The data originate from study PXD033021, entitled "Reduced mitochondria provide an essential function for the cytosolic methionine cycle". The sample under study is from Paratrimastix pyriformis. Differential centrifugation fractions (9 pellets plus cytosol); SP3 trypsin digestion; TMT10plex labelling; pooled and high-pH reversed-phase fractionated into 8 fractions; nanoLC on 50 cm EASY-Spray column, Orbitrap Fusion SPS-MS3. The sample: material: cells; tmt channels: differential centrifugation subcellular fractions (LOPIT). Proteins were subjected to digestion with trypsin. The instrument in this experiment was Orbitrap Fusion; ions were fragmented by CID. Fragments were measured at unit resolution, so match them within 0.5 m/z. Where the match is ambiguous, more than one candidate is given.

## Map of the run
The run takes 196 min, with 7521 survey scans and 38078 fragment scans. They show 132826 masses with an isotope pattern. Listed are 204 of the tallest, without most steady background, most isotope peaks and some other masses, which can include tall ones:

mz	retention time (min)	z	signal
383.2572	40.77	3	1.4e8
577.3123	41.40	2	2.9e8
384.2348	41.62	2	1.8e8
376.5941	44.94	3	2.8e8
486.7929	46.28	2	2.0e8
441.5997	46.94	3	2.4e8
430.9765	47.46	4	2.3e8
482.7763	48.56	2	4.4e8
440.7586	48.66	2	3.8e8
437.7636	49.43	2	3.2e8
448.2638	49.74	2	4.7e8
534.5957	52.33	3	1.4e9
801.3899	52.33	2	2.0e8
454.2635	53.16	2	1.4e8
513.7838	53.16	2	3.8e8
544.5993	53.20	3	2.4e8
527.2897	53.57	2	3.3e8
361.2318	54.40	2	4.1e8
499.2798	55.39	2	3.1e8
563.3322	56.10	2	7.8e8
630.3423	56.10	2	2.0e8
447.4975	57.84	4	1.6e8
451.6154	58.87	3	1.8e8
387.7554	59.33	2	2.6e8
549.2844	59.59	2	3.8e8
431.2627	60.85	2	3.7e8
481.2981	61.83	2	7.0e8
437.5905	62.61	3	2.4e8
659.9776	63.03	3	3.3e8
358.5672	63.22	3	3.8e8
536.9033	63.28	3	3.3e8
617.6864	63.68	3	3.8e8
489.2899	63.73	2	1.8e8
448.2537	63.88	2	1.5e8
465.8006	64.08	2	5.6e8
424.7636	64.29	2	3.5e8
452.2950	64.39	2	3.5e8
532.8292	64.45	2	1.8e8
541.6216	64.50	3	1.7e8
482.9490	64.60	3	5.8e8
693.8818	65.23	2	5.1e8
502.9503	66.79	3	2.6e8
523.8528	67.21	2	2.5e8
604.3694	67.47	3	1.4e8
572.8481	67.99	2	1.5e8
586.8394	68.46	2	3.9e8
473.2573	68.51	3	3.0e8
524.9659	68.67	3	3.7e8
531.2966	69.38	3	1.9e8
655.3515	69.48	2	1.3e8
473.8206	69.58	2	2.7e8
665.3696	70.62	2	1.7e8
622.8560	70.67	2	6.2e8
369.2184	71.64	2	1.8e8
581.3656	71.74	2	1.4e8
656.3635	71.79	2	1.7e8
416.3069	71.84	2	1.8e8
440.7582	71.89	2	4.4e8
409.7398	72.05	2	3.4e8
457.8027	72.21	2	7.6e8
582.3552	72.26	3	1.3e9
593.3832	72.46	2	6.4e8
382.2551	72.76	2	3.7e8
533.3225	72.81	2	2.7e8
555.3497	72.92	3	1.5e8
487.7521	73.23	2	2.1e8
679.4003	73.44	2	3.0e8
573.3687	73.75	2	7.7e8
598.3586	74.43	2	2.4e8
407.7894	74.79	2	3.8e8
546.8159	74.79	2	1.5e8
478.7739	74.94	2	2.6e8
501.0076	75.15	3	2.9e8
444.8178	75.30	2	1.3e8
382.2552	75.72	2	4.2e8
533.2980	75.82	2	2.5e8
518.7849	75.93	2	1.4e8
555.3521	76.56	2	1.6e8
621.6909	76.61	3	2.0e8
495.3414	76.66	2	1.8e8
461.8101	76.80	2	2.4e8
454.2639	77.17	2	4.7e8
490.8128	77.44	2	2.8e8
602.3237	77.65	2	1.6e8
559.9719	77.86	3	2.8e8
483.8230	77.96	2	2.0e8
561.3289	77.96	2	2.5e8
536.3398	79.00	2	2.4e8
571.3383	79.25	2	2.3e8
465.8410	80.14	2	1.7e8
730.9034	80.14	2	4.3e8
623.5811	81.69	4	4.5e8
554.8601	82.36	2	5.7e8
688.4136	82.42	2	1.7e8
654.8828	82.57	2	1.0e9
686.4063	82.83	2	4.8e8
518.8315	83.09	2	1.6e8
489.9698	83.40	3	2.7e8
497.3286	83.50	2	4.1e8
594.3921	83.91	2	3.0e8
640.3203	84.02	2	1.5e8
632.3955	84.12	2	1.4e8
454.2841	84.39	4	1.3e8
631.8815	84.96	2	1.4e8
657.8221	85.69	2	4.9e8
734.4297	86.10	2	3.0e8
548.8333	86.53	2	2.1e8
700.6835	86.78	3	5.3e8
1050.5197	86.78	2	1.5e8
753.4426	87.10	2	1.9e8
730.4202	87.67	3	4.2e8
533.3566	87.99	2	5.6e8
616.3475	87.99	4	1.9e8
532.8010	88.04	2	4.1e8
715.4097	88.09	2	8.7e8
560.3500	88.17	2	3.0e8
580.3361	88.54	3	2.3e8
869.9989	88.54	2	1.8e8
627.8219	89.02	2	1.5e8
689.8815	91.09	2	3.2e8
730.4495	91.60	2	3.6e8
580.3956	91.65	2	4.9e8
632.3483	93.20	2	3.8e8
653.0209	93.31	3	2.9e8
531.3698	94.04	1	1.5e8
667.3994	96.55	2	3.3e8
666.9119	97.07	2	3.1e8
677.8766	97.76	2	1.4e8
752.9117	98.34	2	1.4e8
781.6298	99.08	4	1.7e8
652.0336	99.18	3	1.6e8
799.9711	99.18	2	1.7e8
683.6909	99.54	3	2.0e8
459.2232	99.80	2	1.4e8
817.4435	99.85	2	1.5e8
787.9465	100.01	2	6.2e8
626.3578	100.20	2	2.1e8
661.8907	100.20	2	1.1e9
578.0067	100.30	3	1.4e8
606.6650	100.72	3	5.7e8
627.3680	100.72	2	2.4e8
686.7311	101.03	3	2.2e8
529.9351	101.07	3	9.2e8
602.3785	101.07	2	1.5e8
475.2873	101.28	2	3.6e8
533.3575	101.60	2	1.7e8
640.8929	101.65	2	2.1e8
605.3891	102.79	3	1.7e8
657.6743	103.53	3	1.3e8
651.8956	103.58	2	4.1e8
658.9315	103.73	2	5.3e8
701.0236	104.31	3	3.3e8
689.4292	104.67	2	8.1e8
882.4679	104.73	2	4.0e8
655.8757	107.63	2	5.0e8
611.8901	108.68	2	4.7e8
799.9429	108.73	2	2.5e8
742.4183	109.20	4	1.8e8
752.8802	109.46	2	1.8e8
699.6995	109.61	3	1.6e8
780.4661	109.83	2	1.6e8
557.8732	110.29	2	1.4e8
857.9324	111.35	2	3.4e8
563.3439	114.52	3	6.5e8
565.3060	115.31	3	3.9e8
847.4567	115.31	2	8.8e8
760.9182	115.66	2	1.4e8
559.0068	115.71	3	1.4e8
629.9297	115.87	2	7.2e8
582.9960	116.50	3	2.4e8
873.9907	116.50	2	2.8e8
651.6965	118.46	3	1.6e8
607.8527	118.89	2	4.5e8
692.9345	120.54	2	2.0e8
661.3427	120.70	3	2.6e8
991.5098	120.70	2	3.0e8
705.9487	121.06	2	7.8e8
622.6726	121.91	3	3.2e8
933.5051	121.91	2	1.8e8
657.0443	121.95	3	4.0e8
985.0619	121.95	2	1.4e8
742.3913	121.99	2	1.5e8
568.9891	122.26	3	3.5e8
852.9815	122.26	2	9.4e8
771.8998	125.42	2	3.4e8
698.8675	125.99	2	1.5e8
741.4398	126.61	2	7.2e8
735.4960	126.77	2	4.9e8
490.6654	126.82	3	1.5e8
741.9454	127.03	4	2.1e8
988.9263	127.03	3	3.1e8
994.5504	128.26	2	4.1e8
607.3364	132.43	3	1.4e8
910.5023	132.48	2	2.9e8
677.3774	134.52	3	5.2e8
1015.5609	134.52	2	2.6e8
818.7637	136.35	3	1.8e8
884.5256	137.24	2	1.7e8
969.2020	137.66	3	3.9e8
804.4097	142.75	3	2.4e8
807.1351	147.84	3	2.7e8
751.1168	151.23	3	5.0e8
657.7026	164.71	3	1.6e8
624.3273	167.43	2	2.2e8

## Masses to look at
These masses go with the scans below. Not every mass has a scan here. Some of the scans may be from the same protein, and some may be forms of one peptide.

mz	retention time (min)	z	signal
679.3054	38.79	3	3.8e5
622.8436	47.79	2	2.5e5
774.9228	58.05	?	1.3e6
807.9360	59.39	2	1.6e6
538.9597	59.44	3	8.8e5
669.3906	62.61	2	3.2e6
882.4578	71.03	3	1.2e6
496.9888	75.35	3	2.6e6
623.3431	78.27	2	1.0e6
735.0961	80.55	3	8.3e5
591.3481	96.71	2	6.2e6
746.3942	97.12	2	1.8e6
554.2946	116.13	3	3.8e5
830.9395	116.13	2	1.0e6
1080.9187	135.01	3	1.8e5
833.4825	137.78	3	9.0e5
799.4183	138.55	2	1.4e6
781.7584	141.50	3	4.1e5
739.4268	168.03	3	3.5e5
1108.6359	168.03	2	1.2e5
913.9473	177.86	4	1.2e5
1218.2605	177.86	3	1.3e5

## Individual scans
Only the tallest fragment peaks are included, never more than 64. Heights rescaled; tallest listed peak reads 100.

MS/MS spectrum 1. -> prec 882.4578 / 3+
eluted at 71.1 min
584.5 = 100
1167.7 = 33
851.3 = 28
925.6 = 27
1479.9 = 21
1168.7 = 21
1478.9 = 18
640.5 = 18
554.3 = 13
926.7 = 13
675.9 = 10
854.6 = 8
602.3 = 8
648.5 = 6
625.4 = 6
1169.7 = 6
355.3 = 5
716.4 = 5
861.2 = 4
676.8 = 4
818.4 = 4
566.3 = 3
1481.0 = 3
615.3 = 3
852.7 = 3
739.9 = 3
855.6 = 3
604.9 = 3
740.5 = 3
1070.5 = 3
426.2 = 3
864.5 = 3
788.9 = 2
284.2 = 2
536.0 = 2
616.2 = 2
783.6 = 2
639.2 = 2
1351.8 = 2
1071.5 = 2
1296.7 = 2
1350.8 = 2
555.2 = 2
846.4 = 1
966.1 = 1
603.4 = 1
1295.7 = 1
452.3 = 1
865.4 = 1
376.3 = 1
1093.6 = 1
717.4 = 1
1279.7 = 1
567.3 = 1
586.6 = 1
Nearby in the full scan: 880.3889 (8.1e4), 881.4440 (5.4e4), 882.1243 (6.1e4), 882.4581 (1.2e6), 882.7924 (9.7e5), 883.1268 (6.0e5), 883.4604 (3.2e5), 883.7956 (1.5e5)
Fragment ions: {"584.5": "y(8)(2+)", "1167.7": "y(8)", "925.6": "b(7)", "1479.9": "b(13) M+1", "1168.7": "y(8) M+1", "1478.9": "b(13)", "640.5": "b(11)(2+)", "926.7": "b(7) M+1", "675.9": "b(12)(2+)", "854.6": "b(6)", "602.3": "y(3)", "648.5": "y(9)(2+)", "716.4": "y(4)", "861.2": "y(14)(2+)", "615.3": "b(3)", "739.9": "b(13)(2+)", "855.6": "b(6) M+1", "604.9": "b(10)(2+)", "1070.5": "y(7)", "536.0": "y(7)(2+)", "1351.8": "b(12) M+1", "1071.5": "y(7) M+1", "1350.8": "b(12)", "603.4": "y(3) M+1", "717.4": "y(4) M+1", "1279.7": "b(11)"}
Shortlist: {"[TMT6plex]-QQEPAAAPADAAQPPQENPEK[TMT6plex]": "confident, 99%"}
Source protein: CLASP N-terminal domain-containing protein (PAPYR_1986, A0ABQ8UV36)

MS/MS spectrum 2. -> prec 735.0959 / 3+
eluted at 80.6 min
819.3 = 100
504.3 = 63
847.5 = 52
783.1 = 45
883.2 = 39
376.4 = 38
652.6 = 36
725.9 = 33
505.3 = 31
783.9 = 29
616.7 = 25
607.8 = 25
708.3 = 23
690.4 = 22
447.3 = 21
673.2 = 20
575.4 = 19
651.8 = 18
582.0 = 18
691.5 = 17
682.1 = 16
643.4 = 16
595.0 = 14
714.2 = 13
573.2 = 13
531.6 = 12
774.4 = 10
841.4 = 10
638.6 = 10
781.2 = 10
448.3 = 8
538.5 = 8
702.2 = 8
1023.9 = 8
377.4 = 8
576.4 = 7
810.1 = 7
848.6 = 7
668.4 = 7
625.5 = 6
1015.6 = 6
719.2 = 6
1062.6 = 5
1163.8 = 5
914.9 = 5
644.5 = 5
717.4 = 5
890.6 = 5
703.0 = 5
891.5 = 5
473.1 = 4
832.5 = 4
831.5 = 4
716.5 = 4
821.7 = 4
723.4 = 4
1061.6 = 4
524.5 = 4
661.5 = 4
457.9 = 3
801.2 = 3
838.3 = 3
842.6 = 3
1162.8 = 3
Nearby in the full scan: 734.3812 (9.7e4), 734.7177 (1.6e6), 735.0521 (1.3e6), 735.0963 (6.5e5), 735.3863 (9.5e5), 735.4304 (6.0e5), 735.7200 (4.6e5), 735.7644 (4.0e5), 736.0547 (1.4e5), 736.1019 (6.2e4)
Fragment ions: {"376.4": "y(1)", "682.1": "b(8)(2+)", "643.4": "y(4)", "595.0": "b(6)(2+)", "841.4": "y(6)", "638.6": "b(7)(2+)", "781.2": "b(10)(2+)", "538.5": "b(5)(2+)", "377.4": "y(1) M+1", "1015.6": "y(8)", "644.5": "y(4) M+1", "842.6": "y(6) M+1"}
Shortlist: {"[TMT6plex]-K[TMT6plex]NENMISSPTPGLK[TMT6plex]": "probable, 90%"}
Source protein: O-Glycosyl hydrolase family 30 (PAPYR_7898, A0ABQ8UEG7)

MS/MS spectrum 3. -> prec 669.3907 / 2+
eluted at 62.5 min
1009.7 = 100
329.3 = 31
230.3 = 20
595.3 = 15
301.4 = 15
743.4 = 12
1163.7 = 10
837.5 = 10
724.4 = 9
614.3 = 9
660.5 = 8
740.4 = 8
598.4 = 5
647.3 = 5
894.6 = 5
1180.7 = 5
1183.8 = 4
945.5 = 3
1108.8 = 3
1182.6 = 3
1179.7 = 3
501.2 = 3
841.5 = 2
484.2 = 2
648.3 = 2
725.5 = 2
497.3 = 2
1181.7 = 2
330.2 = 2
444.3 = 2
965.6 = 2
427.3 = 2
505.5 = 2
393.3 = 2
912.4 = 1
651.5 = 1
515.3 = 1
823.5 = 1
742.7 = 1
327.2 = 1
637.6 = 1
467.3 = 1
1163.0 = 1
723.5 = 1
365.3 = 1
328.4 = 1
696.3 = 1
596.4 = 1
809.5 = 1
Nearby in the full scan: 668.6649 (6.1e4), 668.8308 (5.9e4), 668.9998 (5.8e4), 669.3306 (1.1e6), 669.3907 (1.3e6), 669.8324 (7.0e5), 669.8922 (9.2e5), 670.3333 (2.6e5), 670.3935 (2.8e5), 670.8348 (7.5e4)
Fragment ions: {"1009.7": "y(10)", "329.3": "b(1)", "301.4": "a(1)", "1163.7": "b(10)", "660.5": "precursor-18(2+)", "740.4": "y(7)", "598.4": "b(4)", "841.5": "y(8)", "444.3": "y(4)"}
Shortlist: {"[TMT6plex]-VPATPQAPATR": "confident, 99%"}
Source protein: Uncharacterized protein (PAPYR_113, A0ABQ8V1E3)

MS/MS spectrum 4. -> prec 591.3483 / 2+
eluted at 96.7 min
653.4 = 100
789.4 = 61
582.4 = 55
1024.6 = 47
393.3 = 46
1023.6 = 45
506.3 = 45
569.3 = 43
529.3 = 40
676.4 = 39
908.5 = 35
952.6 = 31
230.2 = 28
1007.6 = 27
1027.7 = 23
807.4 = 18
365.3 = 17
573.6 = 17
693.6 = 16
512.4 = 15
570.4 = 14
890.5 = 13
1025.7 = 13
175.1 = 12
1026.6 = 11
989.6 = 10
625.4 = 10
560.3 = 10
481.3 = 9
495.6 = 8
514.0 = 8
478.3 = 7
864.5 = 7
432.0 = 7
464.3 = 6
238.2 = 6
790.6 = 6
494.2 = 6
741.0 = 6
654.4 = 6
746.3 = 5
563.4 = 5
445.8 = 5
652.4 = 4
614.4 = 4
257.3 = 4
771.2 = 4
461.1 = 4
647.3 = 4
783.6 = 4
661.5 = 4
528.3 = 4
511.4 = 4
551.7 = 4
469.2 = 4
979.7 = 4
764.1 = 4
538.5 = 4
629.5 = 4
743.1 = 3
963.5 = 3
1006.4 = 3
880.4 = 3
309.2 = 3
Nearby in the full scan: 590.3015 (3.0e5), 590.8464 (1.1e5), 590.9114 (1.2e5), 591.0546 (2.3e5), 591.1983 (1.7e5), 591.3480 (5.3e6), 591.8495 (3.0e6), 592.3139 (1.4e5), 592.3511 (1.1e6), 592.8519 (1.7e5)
Fragment ions: {"653.4": "b(3)", "789.4": "y(7)", "582.4": "precursor-18(2+)", "393.3": "b(1)", "506.3": "b(2)", "529.3": "y(5)", "676.4": "y(6)", "908.5": "b(6)", "1007.6": "b(7)", "807.4": "b(5)", "365.3": "a(1)", "890.5": "b(6)-18", "175.1": "y(1)", "989.6": "b(7)-18", "625.4": "a(3)", "478.3": "a(2)", "790.6": "y(7) M+1", "654.4": "b(3) M+1", "511.4": "y(5)-18", "979.7": "a(7)"}
Shortlist: {"[TMT6plex]-YLFPGTVR": "confident, 99%"}
Source protein: O-Glycosyl hydrolase family 30 (PAPYR_7898, A0ABQ8UEG7)

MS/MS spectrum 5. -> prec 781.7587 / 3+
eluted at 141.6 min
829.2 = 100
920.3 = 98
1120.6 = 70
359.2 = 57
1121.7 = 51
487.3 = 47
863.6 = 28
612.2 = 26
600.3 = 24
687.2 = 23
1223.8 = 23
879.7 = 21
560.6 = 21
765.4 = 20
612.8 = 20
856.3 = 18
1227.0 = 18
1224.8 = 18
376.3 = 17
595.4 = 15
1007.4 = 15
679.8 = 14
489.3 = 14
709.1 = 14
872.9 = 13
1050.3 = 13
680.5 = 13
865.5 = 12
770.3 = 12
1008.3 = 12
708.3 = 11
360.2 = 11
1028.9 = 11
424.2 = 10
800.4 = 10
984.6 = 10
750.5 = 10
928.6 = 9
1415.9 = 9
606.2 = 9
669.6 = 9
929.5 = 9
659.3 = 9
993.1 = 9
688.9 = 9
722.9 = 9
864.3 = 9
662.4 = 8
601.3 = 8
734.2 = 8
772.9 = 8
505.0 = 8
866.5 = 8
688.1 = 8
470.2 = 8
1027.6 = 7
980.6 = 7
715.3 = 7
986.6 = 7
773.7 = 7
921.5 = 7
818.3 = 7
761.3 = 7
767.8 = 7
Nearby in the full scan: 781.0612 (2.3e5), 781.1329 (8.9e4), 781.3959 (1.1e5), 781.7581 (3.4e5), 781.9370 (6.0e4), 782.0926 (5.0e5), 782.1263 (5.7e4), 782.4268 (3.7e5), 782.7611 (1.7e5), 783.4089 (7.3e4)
Fragment ions: {"829.2": "b(13)(2+)", "920.3": "b(15)-18(2+)", "1120.6": "b(8)", "359.2": "y(3)", "1121.7": "b(8) M+1", "487.3": "y(4)", "863.6": "b(14)-18(2+)", "612.2": "y(11)(2+)", "600.3": "y(5)", "1223.8": "y(11)", "1224.8": "y(11) M+1", "595.4": "b(3)", "1007.4": "b(7)", "872.9": "b(14)(2+)", "1008.3": "b(7) M+1", "708.3": "b(11)(2+)", "360.2": "y(3) M+1", "800.4": "y(7)", "928.6": "y(8)", "1415.9": "b(11)", "993.1": "b(16)(2+)", "601.3": "y(5) M+1", "470.2": "y(4)-17", "1027.6": "y(9)"}
Shortlist: {"[TMT6plex]-AMYPEADIPVVQLSLQPSR": "confident, 99%"}
Source protein: Extradiol ring-cleavage dioxygenase (PAPYR_4557, A0ABQ8UPP6)

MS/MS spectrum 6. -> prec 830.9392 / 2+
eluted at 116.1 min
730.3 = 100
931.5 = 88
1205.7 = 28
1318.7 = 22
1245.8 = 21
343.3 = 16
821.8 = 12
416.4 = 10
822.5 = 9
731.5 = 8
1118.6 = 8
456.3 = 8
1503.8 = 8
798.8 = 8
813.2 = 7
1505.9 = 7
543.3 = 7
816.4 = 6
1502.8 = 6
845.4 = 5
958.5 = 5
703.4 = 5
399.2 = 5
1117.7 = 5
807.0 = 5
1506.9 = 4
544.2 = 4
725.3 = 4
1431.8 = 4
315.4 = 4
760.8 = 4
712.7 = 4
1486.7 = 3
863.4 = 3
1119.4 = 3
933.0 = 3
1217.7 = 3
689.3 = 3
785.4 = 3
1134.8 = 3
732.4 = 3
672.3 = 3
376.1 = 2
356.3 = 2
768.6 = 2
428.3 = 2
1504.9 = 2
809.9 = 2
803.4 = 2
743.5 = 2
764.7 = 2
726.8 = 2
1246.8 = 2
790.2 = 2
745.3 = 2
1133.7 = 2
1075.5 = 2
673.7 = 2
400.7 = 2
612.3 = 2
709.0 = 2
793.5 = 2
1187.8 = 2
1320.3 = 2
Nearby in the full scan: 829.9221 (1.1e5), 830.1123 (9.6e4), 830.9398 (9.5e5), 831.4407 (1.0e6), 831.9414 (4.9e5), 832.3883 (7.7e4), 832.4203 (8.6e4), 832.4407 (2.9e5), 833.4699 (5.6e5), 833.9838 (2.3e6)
Fragment ions: {"730.3": "y(6)", "931.5": "b(6)", "1205.7": "y(10)", "1318.7": "y(11)", "1245.8": "b(8)", "343.3": "b(1)", "821.8": "precursor-18(2+)", "416.4": "y(4)", "731.5": "y(6) M+1", "1118.6": "y(9)", "456.3": "b(2)", "543.3": "b(3)", "816.4": "b(5)", "845.4": "y(7)", "958.5": "y(8)", "703.4": "b(4)", "399.2": "y(4)-17", "1117.7": "b(7)", "315.4": "a(1)", "1486.7": "b(11)", "1119.4": "y(9) M+1", "1217.7": "a(8)", "428.3": "a(2)", "1246.8": "b(8) M+1"}
Shortlist: {"[TMT6plex]-LISC[Carbamidomethyl]IDWQPGSR": "confident, 99%"}
Source protein: Dynein intermediate chain 2 (PAPYR_2224, A0ABQ8UPV8)

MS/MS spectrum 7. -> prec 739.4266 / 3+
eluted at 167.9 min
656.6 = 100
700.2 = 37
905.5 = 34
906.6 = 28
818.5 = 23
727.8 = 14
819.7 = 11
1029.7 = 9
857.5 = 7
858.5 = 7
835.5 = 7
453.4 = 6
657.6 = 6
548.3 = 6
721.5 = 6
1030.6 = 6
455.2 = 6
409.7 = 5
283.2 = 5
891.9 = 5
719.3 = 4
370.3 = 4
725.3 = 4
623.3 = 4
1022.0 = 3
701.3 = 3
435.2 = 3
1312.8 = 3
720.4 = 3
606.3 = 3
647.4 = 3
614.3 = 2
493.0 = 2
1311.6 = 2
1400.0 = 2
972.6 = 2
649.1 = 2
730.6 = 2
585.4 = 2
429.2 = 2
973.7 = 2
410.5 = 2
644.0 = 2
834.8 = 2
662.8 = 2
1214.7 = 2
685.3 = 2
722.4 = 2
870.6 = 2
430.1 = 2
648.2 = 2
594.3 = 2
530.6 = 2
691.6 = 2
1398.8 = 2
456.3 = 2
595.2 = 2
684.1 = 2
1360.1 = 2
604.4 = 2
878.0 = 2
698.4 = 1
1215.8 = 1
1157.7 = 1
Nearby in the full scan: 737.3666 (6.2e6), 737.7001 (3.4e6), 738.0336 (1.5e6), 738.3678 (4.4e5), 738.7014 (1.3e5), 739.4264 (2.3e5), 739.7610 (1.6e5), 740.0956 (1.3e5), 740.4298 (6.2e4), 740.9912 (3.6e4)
Fragment ions: {"656.6": "y(12)(2+)", "700.2": "y(13)(2+)", "905.5": "b(6)", "818.5": "b(5)", "819.7": "b(5) M+1", "1029.7": "y(9)", "857.5": "y(7)", "548.3": "y(4)", "1030.6": "y(9) M+1", "719.3": "b(4)", "435.2": "y(3)", "606.3": "b(3)", "647.4": "y(5)", "1311.6": "y(12)", "972.6": "y(8)"}
Shortlist: {"[TMT6plex]-TFQLVSPGQGDPLVLFLR": "confident, 99%"}
Source protein: Uncharacterized protein (PAPYR_113, A0ABQ8V1E3)

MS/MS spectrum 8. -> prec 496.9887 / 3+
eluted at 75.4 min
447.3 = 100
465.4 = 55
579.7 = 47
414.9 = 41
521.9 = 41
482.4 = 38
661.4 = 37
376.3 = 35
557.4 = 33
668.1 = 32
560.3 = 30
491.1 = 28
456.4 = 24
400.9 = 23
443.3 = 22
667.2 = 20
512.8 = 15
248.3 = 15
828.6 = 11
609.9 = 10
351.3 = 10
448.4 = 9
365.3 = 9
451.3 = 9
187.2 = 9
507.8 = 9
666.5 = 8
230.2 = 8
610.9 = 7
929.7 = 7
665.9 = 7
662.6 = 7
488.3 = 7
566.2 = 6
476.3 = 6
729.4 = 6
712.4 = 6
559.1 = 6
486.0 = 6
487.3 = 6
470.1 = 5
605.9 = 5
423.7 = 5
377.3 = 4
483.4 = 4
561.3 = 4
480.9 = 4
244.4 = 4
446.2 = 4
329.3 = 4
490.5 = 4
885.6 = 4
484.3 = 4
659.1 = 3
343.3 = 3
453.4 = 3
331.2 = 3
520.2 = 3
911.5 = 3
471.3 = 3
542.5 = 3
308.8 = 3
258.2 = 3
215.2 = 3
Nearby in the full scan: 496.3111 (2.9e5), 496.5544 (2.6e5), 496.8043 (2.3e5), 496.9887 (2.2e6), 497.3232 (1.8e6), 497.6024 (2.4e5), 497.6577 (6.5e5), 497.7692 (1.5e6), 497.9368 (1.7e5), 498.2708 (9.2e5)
Fragment ions: {"447.3": "y(2)", "465.4": "b(6)(2+)", "414.9": "b(5)(2+)", "521.9": "b(7)(2+)", "661.4": "y(4)", "376.3": "y(1)", "557.4": "b(8)(2+)", "560.3": "y(3)", "491.1": "precursor-18(3+)", "456.4": "b(6)-18(2+)", "512.8": "b(7)-18(2+)", "828.6": "b(5)", "448.4": "y(2) M+1", "365.3": "b(4)(2+)", "929.7": "b(6)", "662.6": "y(4) M+1", "729.4": "b(4)", "712.4": "b(4)-17", "487.3": "a(2)", "377.3": "y(1) M+1", "561.3": "y(3) M+1", "331.2": "y(4)(2+)", "911.5": "b(6)-18", "308.8": "b(3)(2+)", "258.2": "b(2)(2+)"}
Shortlist: {"[TMT6plex]-RETLVTLAK[TMT6plex]": "confident, 99%"}
Source protein: Ribosome assembly factor mrt4 (PAPYR_3132, A0ABQ8UUV4)

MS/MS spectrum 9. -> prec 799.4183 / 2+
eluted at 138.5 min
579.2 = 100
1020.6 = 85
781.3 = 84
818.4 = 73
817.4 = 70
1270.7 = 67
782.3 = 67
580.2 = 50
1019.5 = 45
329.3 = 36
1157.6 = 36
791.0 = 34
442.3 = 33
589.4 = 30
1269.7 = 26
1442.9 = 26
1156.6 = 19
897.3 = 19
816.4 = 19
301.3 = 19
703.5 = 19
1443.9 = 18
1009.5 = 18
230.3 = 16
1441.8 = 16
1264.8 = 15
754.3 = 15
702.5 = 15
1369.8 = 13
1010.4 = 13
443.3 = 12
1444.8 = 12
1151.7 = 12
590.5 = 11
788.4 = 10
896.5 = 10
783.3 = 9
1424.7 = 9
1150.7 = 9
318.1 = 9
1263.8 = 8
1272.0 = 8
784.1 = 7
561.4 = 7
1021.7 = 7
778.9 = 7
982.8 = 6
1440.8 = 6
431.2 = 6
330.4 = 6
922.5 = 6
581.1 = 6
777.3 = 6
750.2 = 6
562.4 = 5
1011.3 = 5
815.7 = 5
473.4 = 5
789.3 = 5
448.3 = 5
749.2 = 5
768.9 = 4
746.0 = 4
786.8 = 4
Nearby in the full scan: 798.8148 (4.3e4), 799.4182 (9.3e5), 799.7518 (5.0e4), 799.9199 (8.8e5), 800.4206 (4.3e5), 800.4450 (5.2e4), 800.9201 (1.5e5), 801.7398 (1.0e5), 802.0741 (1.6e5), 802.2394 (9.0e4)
Fragment ions: {"579.2": "y(4)", "781.3": "y(6)", "817.4": "b(5)", "580.2": "y(4) M+1", "1019.5": "b(7)", "329.3": "b(1)", "442.3": "b(2)", "589.4": "b(3)", "1269.7": "y(10)", "1156.6": "y(9)", "301.3": "a(1)", "1009.5": "y(8)", "702.5": "b(4)", "1010.4": "y(8) M+1", "443.3": "b(2) M+1", "590.5": "b(3) M+1", "896.5": "y(7)", "1150.7": "b(8)", "318.1": "y(2)-17", "1263.8": "b(9)", "431.2": "y(3)-17", "448.3": "y(3)"}
Shortlist: {"[TMT6plex]-VLFLDSDMLC[Carbamidomethyl]R": "confident, 99%"}
Source protein: Glycosyl transferase family 8 protein (PAPYR_6592, A0ABQ8UEV5)

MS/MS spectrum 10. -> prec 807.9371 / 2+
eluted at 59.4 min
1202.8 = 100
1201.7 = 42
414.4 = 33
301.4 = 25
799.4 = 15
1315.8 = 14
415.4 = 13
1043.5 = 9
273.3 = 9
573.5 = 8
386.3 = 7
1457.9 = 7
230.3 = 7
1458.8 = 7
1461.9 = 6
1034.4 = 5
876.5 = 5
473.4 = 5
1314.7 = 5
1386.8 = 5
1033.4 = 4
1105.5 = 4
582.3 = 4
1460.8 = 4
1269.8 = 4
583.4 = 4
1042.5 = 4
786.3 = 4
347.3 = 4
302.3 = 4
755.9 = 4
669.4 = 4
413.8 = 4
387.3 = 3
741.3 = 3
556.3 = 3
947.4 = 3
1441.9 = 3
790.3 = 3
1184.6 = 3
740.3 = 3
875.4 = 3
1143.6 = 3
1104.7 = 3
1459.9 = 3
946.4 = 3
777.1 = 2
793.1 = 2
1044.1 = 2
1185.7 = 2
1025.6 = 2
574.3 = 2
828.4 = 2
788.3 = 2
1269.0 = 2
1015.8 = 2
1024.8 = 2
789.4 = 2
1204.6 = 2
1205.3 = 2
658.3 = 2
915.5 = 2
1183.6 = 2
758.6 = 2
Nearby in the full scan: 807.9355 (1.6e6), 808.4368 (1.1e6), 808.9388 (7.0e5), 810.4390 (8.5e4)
Fragment ions: {"1201.7": "y(12)", "414.4": "b(2)", "301.4": "b(1)", "415.4": "b(2) M+1", "273.3": "a(1)", "573.5": "y(5)", "386.3": "a(2)", "1314.7": "y(13)", "582.3": "b(4)", "1042.5": "b(9)", "347.3": "y(3)", "669.4": "b(5)", "556.3": "y(5)-17", "1184.6": "y(12)-17", "875.4": "y(8)", "1104.7": "y(11)", "946.4": "y(9)", "1185.7": "y(12)-17 M+1", "1025.6": "b(9)-17", "574.3": "y(5) M+1", "1183.6": "y(12)-18"}
Shortlist: {"[TMT6plex]-ALPASASSQPEATR": "confident, 99%"}
Source protein: Uncharacterized protein (PAPYR_113, A0ABQ8V1E3)

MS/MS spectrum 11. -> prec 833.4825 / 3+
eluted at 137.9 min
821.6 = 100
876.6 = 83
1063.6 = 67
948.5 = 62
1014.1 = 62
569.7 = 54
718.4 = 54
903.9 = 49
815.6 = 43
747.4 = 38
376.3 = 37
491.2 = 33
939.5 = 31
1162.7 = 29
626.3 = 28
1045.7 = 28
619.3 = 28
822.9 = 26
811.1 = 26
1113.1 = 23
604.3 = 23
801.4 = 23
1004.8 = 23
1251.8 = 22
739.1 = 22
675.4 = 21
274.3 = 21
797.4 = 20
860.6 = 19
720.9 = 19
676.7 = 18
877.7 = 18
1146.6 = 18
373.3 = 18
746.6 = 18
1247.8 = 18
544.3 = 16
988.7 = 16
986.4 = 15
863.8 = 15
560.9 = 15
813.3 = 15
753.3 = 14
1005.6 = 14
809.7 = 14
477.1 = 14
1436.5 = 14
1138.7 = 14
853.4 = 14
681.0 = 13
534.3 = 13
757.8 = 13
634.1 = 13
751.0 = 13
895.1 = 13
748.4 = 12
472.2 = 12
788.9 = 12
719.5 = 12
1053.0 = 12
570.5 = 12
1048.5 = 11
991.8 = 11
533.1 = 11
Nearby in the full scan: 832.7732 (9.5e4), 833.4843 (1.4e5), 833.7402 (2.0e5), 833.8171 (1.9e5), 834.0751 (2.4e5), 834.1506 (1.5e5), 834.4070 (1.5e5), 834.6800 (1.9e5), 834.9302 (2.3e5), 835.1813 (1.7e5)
Fragment ions: {"876.6": "b(15)(2+)", "1063.6": "b(18)(2+)", "1014.1": "b(17)(2+)", "718.4": "b(12)-18(2+)", "747.4": "y(6)", "939.5": "b(7)", "1162.7": "b(20)(2+)", "626.3": "b(10)(2+)", "1045.7": "y(9)", "619.3": "y(5)", "1113.1": "b(19)(2+)", "1251.8": "b(10)", "274.3": "y(2)", "860.6": "y(7)", "1146.6": "y(10)", "373.3": "y(3)", "1247.8": "y(11)", "544.3": "b(3)", "988.7": "y(8)", "1138.7": "b(9)", "681.0": "y(12)(2+)", "748.4": "y(6) M+1", "472.2": "y(4)"}
Shortlist: {"[TMT6plex]-VTNPAVQQALTTGQLQFVVVR": "confident, 99%"}
Source protein: ORC1/DEAH AAA+ ATPase domain-containing protein (PAPYR_6595, A0ABQ8UJA0)

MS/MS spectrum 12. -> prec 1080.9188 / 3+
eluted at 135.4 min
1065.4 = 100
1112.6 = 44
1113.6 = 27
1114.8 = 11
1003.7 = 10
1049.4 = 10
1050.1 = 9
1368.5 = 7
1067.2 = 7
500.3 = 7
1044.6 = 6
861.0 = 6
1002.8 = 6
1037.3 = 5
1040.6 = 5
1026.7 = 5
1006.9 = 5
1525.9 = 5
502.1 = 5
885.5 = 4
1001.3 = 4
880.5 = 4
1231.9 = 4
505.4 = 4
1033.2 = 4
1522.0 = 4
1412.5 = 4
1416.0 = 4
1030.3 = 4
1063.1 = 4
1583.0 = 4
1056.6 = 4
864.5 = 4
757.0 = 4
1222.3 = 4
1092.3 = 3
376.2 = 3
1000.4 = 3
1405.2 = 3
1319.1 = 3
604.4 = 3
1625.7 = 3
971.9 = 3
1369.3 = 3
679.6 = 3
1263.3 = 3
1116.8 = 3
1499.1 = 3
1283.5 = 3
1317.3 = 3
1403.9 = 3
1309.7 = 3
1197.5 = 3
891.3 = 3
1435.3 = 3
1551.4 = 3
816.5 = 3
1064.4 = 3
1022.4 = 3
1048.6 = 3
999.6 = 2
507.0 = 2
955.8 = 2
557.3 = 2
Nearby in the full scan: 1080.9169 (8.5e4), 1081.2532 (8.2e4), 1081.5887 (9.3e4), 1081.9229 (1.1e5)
Fragment ions: nothing assigned
Shortlist: unknown

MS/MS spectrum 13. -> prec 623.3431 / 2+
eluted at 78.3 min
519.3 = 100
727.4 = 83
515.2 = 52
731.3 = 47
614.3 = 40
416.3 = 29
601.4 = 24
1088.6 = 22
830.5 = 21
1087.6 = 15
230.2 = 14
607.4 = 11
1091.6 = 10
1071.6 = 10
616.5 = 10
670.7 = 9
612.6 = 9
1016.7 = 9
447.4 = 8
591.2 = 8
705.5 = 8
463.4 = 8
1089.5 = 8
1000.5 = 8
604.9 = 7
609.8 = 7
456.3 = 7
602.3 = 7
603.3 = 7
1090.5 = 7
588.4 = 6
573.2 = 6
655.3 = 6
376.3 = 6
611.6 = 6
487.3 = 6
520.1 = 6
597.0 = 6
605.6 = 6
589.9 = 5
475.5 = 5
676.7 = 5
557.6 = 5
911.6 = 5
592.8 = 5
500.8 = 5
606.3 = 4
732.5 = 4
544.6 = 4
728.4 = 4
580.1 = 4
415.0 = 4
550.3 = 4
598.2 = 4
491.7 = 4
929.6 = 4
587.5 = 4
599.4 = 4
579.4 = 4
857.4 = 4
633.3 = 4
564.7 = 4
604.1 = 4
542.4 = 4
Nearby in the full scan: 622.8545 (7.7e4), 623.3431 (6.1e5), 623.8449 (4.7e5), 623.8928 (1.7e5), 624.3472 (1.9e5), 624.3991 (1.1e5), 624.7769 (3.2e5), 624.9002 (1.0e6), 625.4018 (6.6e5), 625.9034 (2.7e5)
Fragment ions: {"519.3": "y(5)", "727.4": "b(4)", "515.2": "b(2)", "731.3": "y(7)", "614.3": "precursor-18(2+)", "416.3": "b(1)", "830.5": "y(8)", "1071.6": "b(8)", "1000.5": "b(7)", "487.3": "a(2)", "520.1": "y(5) M+1", "911.6": "b(6)-18", "732.5": "y(7) M+1", "728.4": "b(4) M+1"}
Shortlist: {"[TMT6plex]-WVPDTTAAR": "confident, 99%"}
Source protein: O-Glycosyl hydrolase family 30 (PAPYR_7898, A0ABQ8UEG7)

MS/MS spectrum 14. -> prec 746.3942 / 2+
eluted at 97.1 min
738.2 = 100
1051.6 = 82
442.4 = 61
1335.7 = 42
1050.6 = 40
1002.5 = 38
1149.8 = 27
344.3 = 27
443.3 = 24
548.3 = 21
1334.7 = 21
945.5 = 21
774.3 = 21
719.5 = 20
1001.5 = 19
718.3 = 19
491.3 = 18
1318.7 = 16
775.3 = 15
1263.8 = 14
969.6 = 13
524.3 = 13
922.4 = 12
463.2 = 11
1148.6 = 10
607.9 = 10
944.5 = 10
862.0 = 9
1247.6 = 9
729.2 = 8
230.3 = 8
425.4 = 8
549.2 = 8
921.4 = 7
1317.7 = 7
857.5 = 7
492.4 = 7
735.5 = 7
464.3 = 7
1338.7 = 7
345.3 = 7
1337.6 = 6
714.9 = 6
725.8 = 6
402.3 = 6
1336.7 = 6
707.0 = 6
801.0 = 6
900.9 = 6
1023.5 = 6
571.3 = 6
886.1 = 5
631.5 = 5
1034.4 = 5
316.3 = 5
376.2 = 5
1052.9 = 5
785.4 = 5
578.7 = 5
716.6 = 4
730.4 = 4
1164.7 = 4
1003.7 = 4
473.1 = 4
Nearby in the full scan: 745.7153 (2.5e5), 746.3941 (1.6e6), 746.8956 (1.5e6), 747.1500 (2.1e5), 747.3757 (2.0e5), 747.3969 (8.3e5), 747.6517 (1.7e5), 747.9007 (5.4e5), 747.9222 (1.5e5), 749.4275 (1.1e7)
Fragment ions: {"442.4": "y(4)", "1050.6": "b(7)", "344.3": "b(1)", "443.3": "y(4) M+1", "548.3": "b(3)", "1001.5": "y(9)", "718.3": "y(6)", "491.3": "b(2)", "463.2": "a(2)", "1148.6": "y(10)", "944.5": "y(8)", "425.4": "y(4)-17", "549.2": "b(3) M+1", "921.4": "b(6)", "1317.7": "b(10)", "492.4": "b(2) M+1", "571.3": "y(5)", "316.3": "a(1)"}
Shortlist: {"[TMT6plex]-NFGPEFEPVAR": "confident, 99%"}
Source protein: Uncharacterized protein (PAPYR_11756, A0ABQ8U372)

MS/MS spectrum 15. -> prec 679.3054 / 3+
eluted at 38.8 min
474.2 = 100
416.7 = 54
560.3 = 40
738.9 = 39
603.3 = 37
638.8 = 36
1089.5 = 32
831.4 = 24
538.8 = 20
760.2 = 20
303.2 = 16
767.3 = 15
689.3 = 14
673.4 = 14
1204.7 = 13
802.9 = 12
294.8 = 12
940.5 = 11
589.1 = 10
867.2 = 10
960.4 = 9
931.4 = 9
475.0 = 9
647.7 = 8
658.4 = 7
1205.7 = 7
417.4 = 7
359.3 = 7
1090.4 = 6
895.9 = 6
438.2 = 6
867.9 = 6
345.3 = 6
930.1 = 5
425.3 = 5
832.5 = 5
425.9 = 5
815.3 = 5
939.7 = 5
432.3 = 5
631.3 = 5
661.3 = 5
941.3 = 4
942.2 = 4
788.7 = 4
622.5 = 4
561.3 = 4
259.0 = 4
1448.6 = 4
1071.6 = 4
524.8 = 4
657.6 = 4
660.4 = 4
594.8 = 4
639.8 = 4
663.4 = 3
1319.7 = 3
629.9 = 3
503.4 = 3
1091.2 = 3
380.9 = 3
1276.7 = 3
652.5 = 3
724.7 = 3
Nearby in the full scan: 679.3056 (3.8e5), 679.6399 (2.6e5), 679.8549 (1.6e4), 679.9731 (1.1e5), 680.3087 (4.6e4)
Fragment ions: {"474.2": "b(6)(2+)", "560.3": "y(6)", "738.9": "b(11)(2+)", "638.8": "b(9)(2+)", "1089.5": "y(11)", "831.4": "y(9)", "538.8": "b(7)(2+)", "303.2": "y(3)", "767.3": "b(12)(2+)", "689.3": "y(7)", "673.4": "precursor-18(3+)", "1204.7": "y(12)", "802.9": "b(13)(2+)", "294.8": "b(3)(2+)", "867.2": "b(14)(2+)", "960.4": "y(10)", "931.4": "b(16)(2+)", "359.3": "b(4)(2+)", "1090.4": "y(11) M+1", "895.9": "b(15)(2+)", "345.3": "y(7)(2+)", "832.5": "b(5)", "815.3": "b(5)-17", "432.3": "y(4)", "561.3": "y(6) M+1", "1448.6": "y(14)", "660.4": "y(13)(2+)", "1319.7": "y(13)", "629.9": "b(9)-18(2+)", "503.4": "y(5)", "380.9": "y(8)(2+)", "1276.7": "b(9)"}
Shortlist: {"[TMT6plex]-SRDEDDEEAAEGAEGAR": "confident, 99%"}
Source protein: CLASP N-terminal domain-containing protein (PAPYR_1986, A0ABQ8UV36)

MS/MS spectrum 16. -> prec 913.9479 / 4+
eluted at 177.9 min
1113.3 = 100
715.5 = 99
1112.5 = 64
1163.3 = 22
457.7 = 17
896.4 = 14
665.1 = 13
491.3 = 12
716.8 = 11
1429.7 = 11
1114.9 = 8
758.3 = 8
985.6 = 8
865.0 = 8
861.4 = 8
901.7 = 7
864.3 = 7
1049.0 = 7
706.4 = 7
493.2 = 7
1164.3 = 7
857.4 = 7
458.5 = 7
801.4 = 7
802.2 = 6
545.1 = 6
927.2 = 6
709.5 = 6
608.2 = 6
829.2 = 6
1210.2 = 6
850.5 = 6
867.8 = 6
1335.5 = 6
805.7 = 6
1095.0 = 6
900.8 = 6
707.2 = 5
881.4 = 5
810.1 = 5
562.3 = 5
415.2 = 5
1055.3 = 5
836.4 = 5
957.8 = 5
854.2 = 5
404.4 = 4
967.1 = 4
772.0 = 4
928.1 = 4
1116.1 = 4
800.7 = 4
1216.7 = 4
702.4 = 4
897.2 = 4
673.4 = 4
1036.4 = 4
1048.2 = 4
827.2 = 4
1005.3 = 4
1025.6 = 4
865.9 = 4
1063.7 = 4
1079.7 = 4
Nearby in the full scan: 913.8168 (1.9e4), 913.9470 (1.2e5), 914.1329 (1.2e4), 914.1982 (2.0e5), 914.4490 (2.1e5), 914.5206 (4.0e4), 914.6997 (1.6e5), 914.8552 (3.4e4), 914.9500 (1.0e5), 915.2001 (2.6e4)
Fragment ions: {"715.5": "b(11)(2+)", "1112.5": "y(20)(2+)", "1163.3": "y(21)(2+)", "457.7": "b(6)(2+)", "896.4": "b(6)-18", "665.1": "b(10)(2+)", "491.3": "y(4)", "1429.7": "b(11)", "985.6": "b(7) or y(8)", "865.0": "y(15)(2+)", "801.4": "b(5)", "562.3": "y(5)", "1216.7": "y(10)", "897.2": "b(6)-18 M+1", "673.4": "b(4)"}
Shortlist: {"[TMT6plex]-DSLQQIADDLTPDADPSLLAQC[Carbamidomethyl]AEFFASTQR": "probable, 90%"}
Source protein: Intraflagellar transport particle protein (PAPYR_13509, A0ABQ8U097)

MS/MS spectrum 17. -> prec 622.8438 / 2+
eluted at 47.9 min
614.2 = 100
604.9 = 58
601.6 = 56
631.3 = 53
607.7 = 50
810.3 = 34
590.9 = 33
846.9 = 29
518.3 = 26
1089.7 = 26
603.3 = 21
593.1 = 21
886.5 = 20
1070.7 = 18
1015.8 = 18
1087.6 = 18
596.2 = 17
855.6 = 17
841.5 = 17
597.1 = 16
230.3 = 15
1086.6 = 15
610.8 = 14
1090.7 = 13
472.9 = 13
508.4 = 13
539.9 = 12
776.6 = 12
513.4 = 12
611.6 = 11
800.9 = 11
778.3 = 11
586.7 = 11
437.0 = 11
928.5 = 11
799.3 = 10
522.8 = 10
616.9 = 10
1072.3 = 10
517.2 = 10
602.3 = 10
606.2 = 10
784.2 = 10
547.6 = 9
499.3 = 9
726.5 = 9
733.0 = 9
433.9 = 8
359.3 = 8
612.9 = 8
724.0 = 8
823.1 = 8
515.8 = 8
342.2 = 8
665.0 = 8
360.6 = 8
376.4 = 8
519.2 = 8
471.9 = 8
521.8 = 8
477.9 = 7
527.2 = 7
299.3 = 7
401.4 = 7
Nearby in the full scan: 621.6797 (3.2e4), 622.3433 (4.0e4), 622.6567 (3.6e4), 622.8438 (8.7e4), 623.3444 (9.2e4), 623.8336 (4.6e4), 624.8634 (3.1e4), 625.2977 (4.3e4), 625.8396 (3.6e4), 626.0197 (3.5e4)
Fragment ions: {"614.2": "precursor-18(2+)", "631.3": "b(5)", "518.3": "b(4)", "603.3": "a(5)", "886.5": "b(8)", "841.5": "y(9)", "928.5": "y(10)", "517.2": "y(5)", "499.3": "y(5)-18", "359.3": "y(3)", "376.4": "a(2)", "519.2": "b(4) M+1"}
Shortlist: {"[TMT6plex]-SSGGIPASPSR": "confident, 99%"}
Source protein: Uncharacterized protein (PAPYR_113, A0ABQ8V1E3)

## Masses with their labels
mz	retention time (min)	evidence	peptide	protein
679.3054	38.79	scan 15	[TMT6plex]-SRDEDDEEAAEGAEGAR	CLASP N-terminal domain-containing protein (A0ABQ8UV36)
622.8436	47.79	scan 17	[TMT6plex]-SSGGIPASPSR	Uncharacterized protein (A0ABQ8V1E3)
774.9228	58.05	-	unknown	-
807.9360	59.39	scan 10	[TMT6plex]-ALPASASSQPEATR	Uncharacterized protein (A0ABQ8V1E3)
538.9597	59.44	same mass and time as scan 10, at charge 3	[TMT6plex]-ALPASASSQPEATR	Uncharacterized protein (A0ABQ8V1E3)
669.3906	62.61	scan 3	[TMT6plex]-VPATPQAPATR	Uncharacterized protein (A0ABQ8V1E3)
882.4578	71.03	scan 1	[TMT6plex]-QQEPAAAPADAAQPPQENPEK[TMT6plex]	CLASP N-terminal domain-containing protein (A0ABQ8UV36)
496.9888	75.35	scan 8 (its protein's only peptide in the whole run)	[TMT6plex]-RETLVTLAK[TMT6plex]	Ribosome assembly factor mrt4 (A0ABQ8UUV4) (rests on one peptide)
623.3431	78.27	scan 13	[TMT6plex]-WVPDTTAAR	O-Glycosyl hydrolase family 30 (A0ABQ8UEG7)
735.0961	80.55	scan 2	[TMT6plex]-K[TMT6plex]NENMISSPTPGLK[TMT6plex]	O-Glycosyl hydrolase family 30 (A0ABQ8UEG7)
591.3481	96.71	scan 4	[TMT6plex]-YLFPGTVR	O-Glycosyl hydrolase family 30 (A0ABQ8UEG7)
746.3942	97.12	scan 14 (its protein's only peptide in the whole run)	[TMT6plex]-NFGPEFEPVAR	Uncharacterized protein (A0ABQ8U372) (rests on one peptide)
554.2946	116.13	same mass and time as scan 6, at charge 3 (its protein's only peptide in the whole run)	[TMT6plex]-LISC[Carbamidomethyl]IDWQPGSR	Dynein intermediate chain 2 (A0ABQ8UPV8) (rests on one peptide)
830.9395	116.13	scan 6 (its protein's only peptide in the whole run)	[TMT6plex]-LISC[Carbamidomethyl]IDWQPGSR	Dynein intermediate chain 2 (A0ABQ8UPV8) (rests on one peptide)
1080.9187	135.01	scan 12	unknown	-
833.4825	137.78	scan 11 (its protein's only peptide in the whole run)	[TMT6plex]-VTNPAVQQALTTGQLQFVVVR	ORC1/DEAH AAA+ ATPase domain-containing protein (A0ABQ8UJA0) (rests on one peptide)
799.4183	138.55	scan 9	[TMT6plex]-VLFLDSDMLC[Carbamidomethyl]R	Glycosyl transferase family 8 protein (A0ABQ8UEV5)
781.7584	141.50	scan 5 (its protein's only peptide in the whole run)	[TMT6plex]-AMYPEADIPVVQLSLQPSR	Extradiol ring-cleavage dioxygenase (A0ABQ8UPP6) (rests on one peptide)
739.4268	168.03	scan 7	[TMT6plex]-TFQLVSPGQGDPLVLFLR	Uncharacterized protein (A0ABQ8V1E3)
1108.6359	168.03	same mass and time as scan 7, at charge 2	[TMT6plex]-TFQLVSPGQGDPLVLFLR	Uncharacterized protein (A0ABQ8V1E3)
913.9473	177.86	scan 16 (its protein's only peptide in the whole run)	[TMT6plex]-DSLQQIADDLTPDADPSLLAQC[Carbamidomethyl]AEFFASTQR	Intraflagellar transport particle protein (A0ABQ8U097) (rests on one peptide)
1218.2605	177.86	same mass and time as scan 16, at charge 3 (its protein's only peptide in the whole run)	[TMT6plex]-DSLQQIADDLTPDADPSLLAQC[Carbamidomethyl]AEFFASTQR	Intraflagellar transport particle protein (A0ABQ8U097) (rests on one peptide)

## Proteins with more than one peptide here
- Scans 1 and 15: 2 peptides of CLASP N-terminal domain-containing protein (PAPYR_1986, A0ABQ8UV36). These scans cover residues 388-404 and 470-490 of its 525 residues.
- Scans 2, 4 and 13: 3 peptides of O-Glycosyl hydrolase family 30 (PAPYR_7898, A0ABQ8UEG7). These scans cover residues 43-51, 173-186 and 400-407 of its 477 residues.
- Scans 3, 7, 10 and 17: 4 peptides of Uncharacterized protein (PAPYR_113, A0ABQ8V1E3). These scans cover residues 97-114, 821-834, 986-996 and 1071-1081 of its 1118 residues.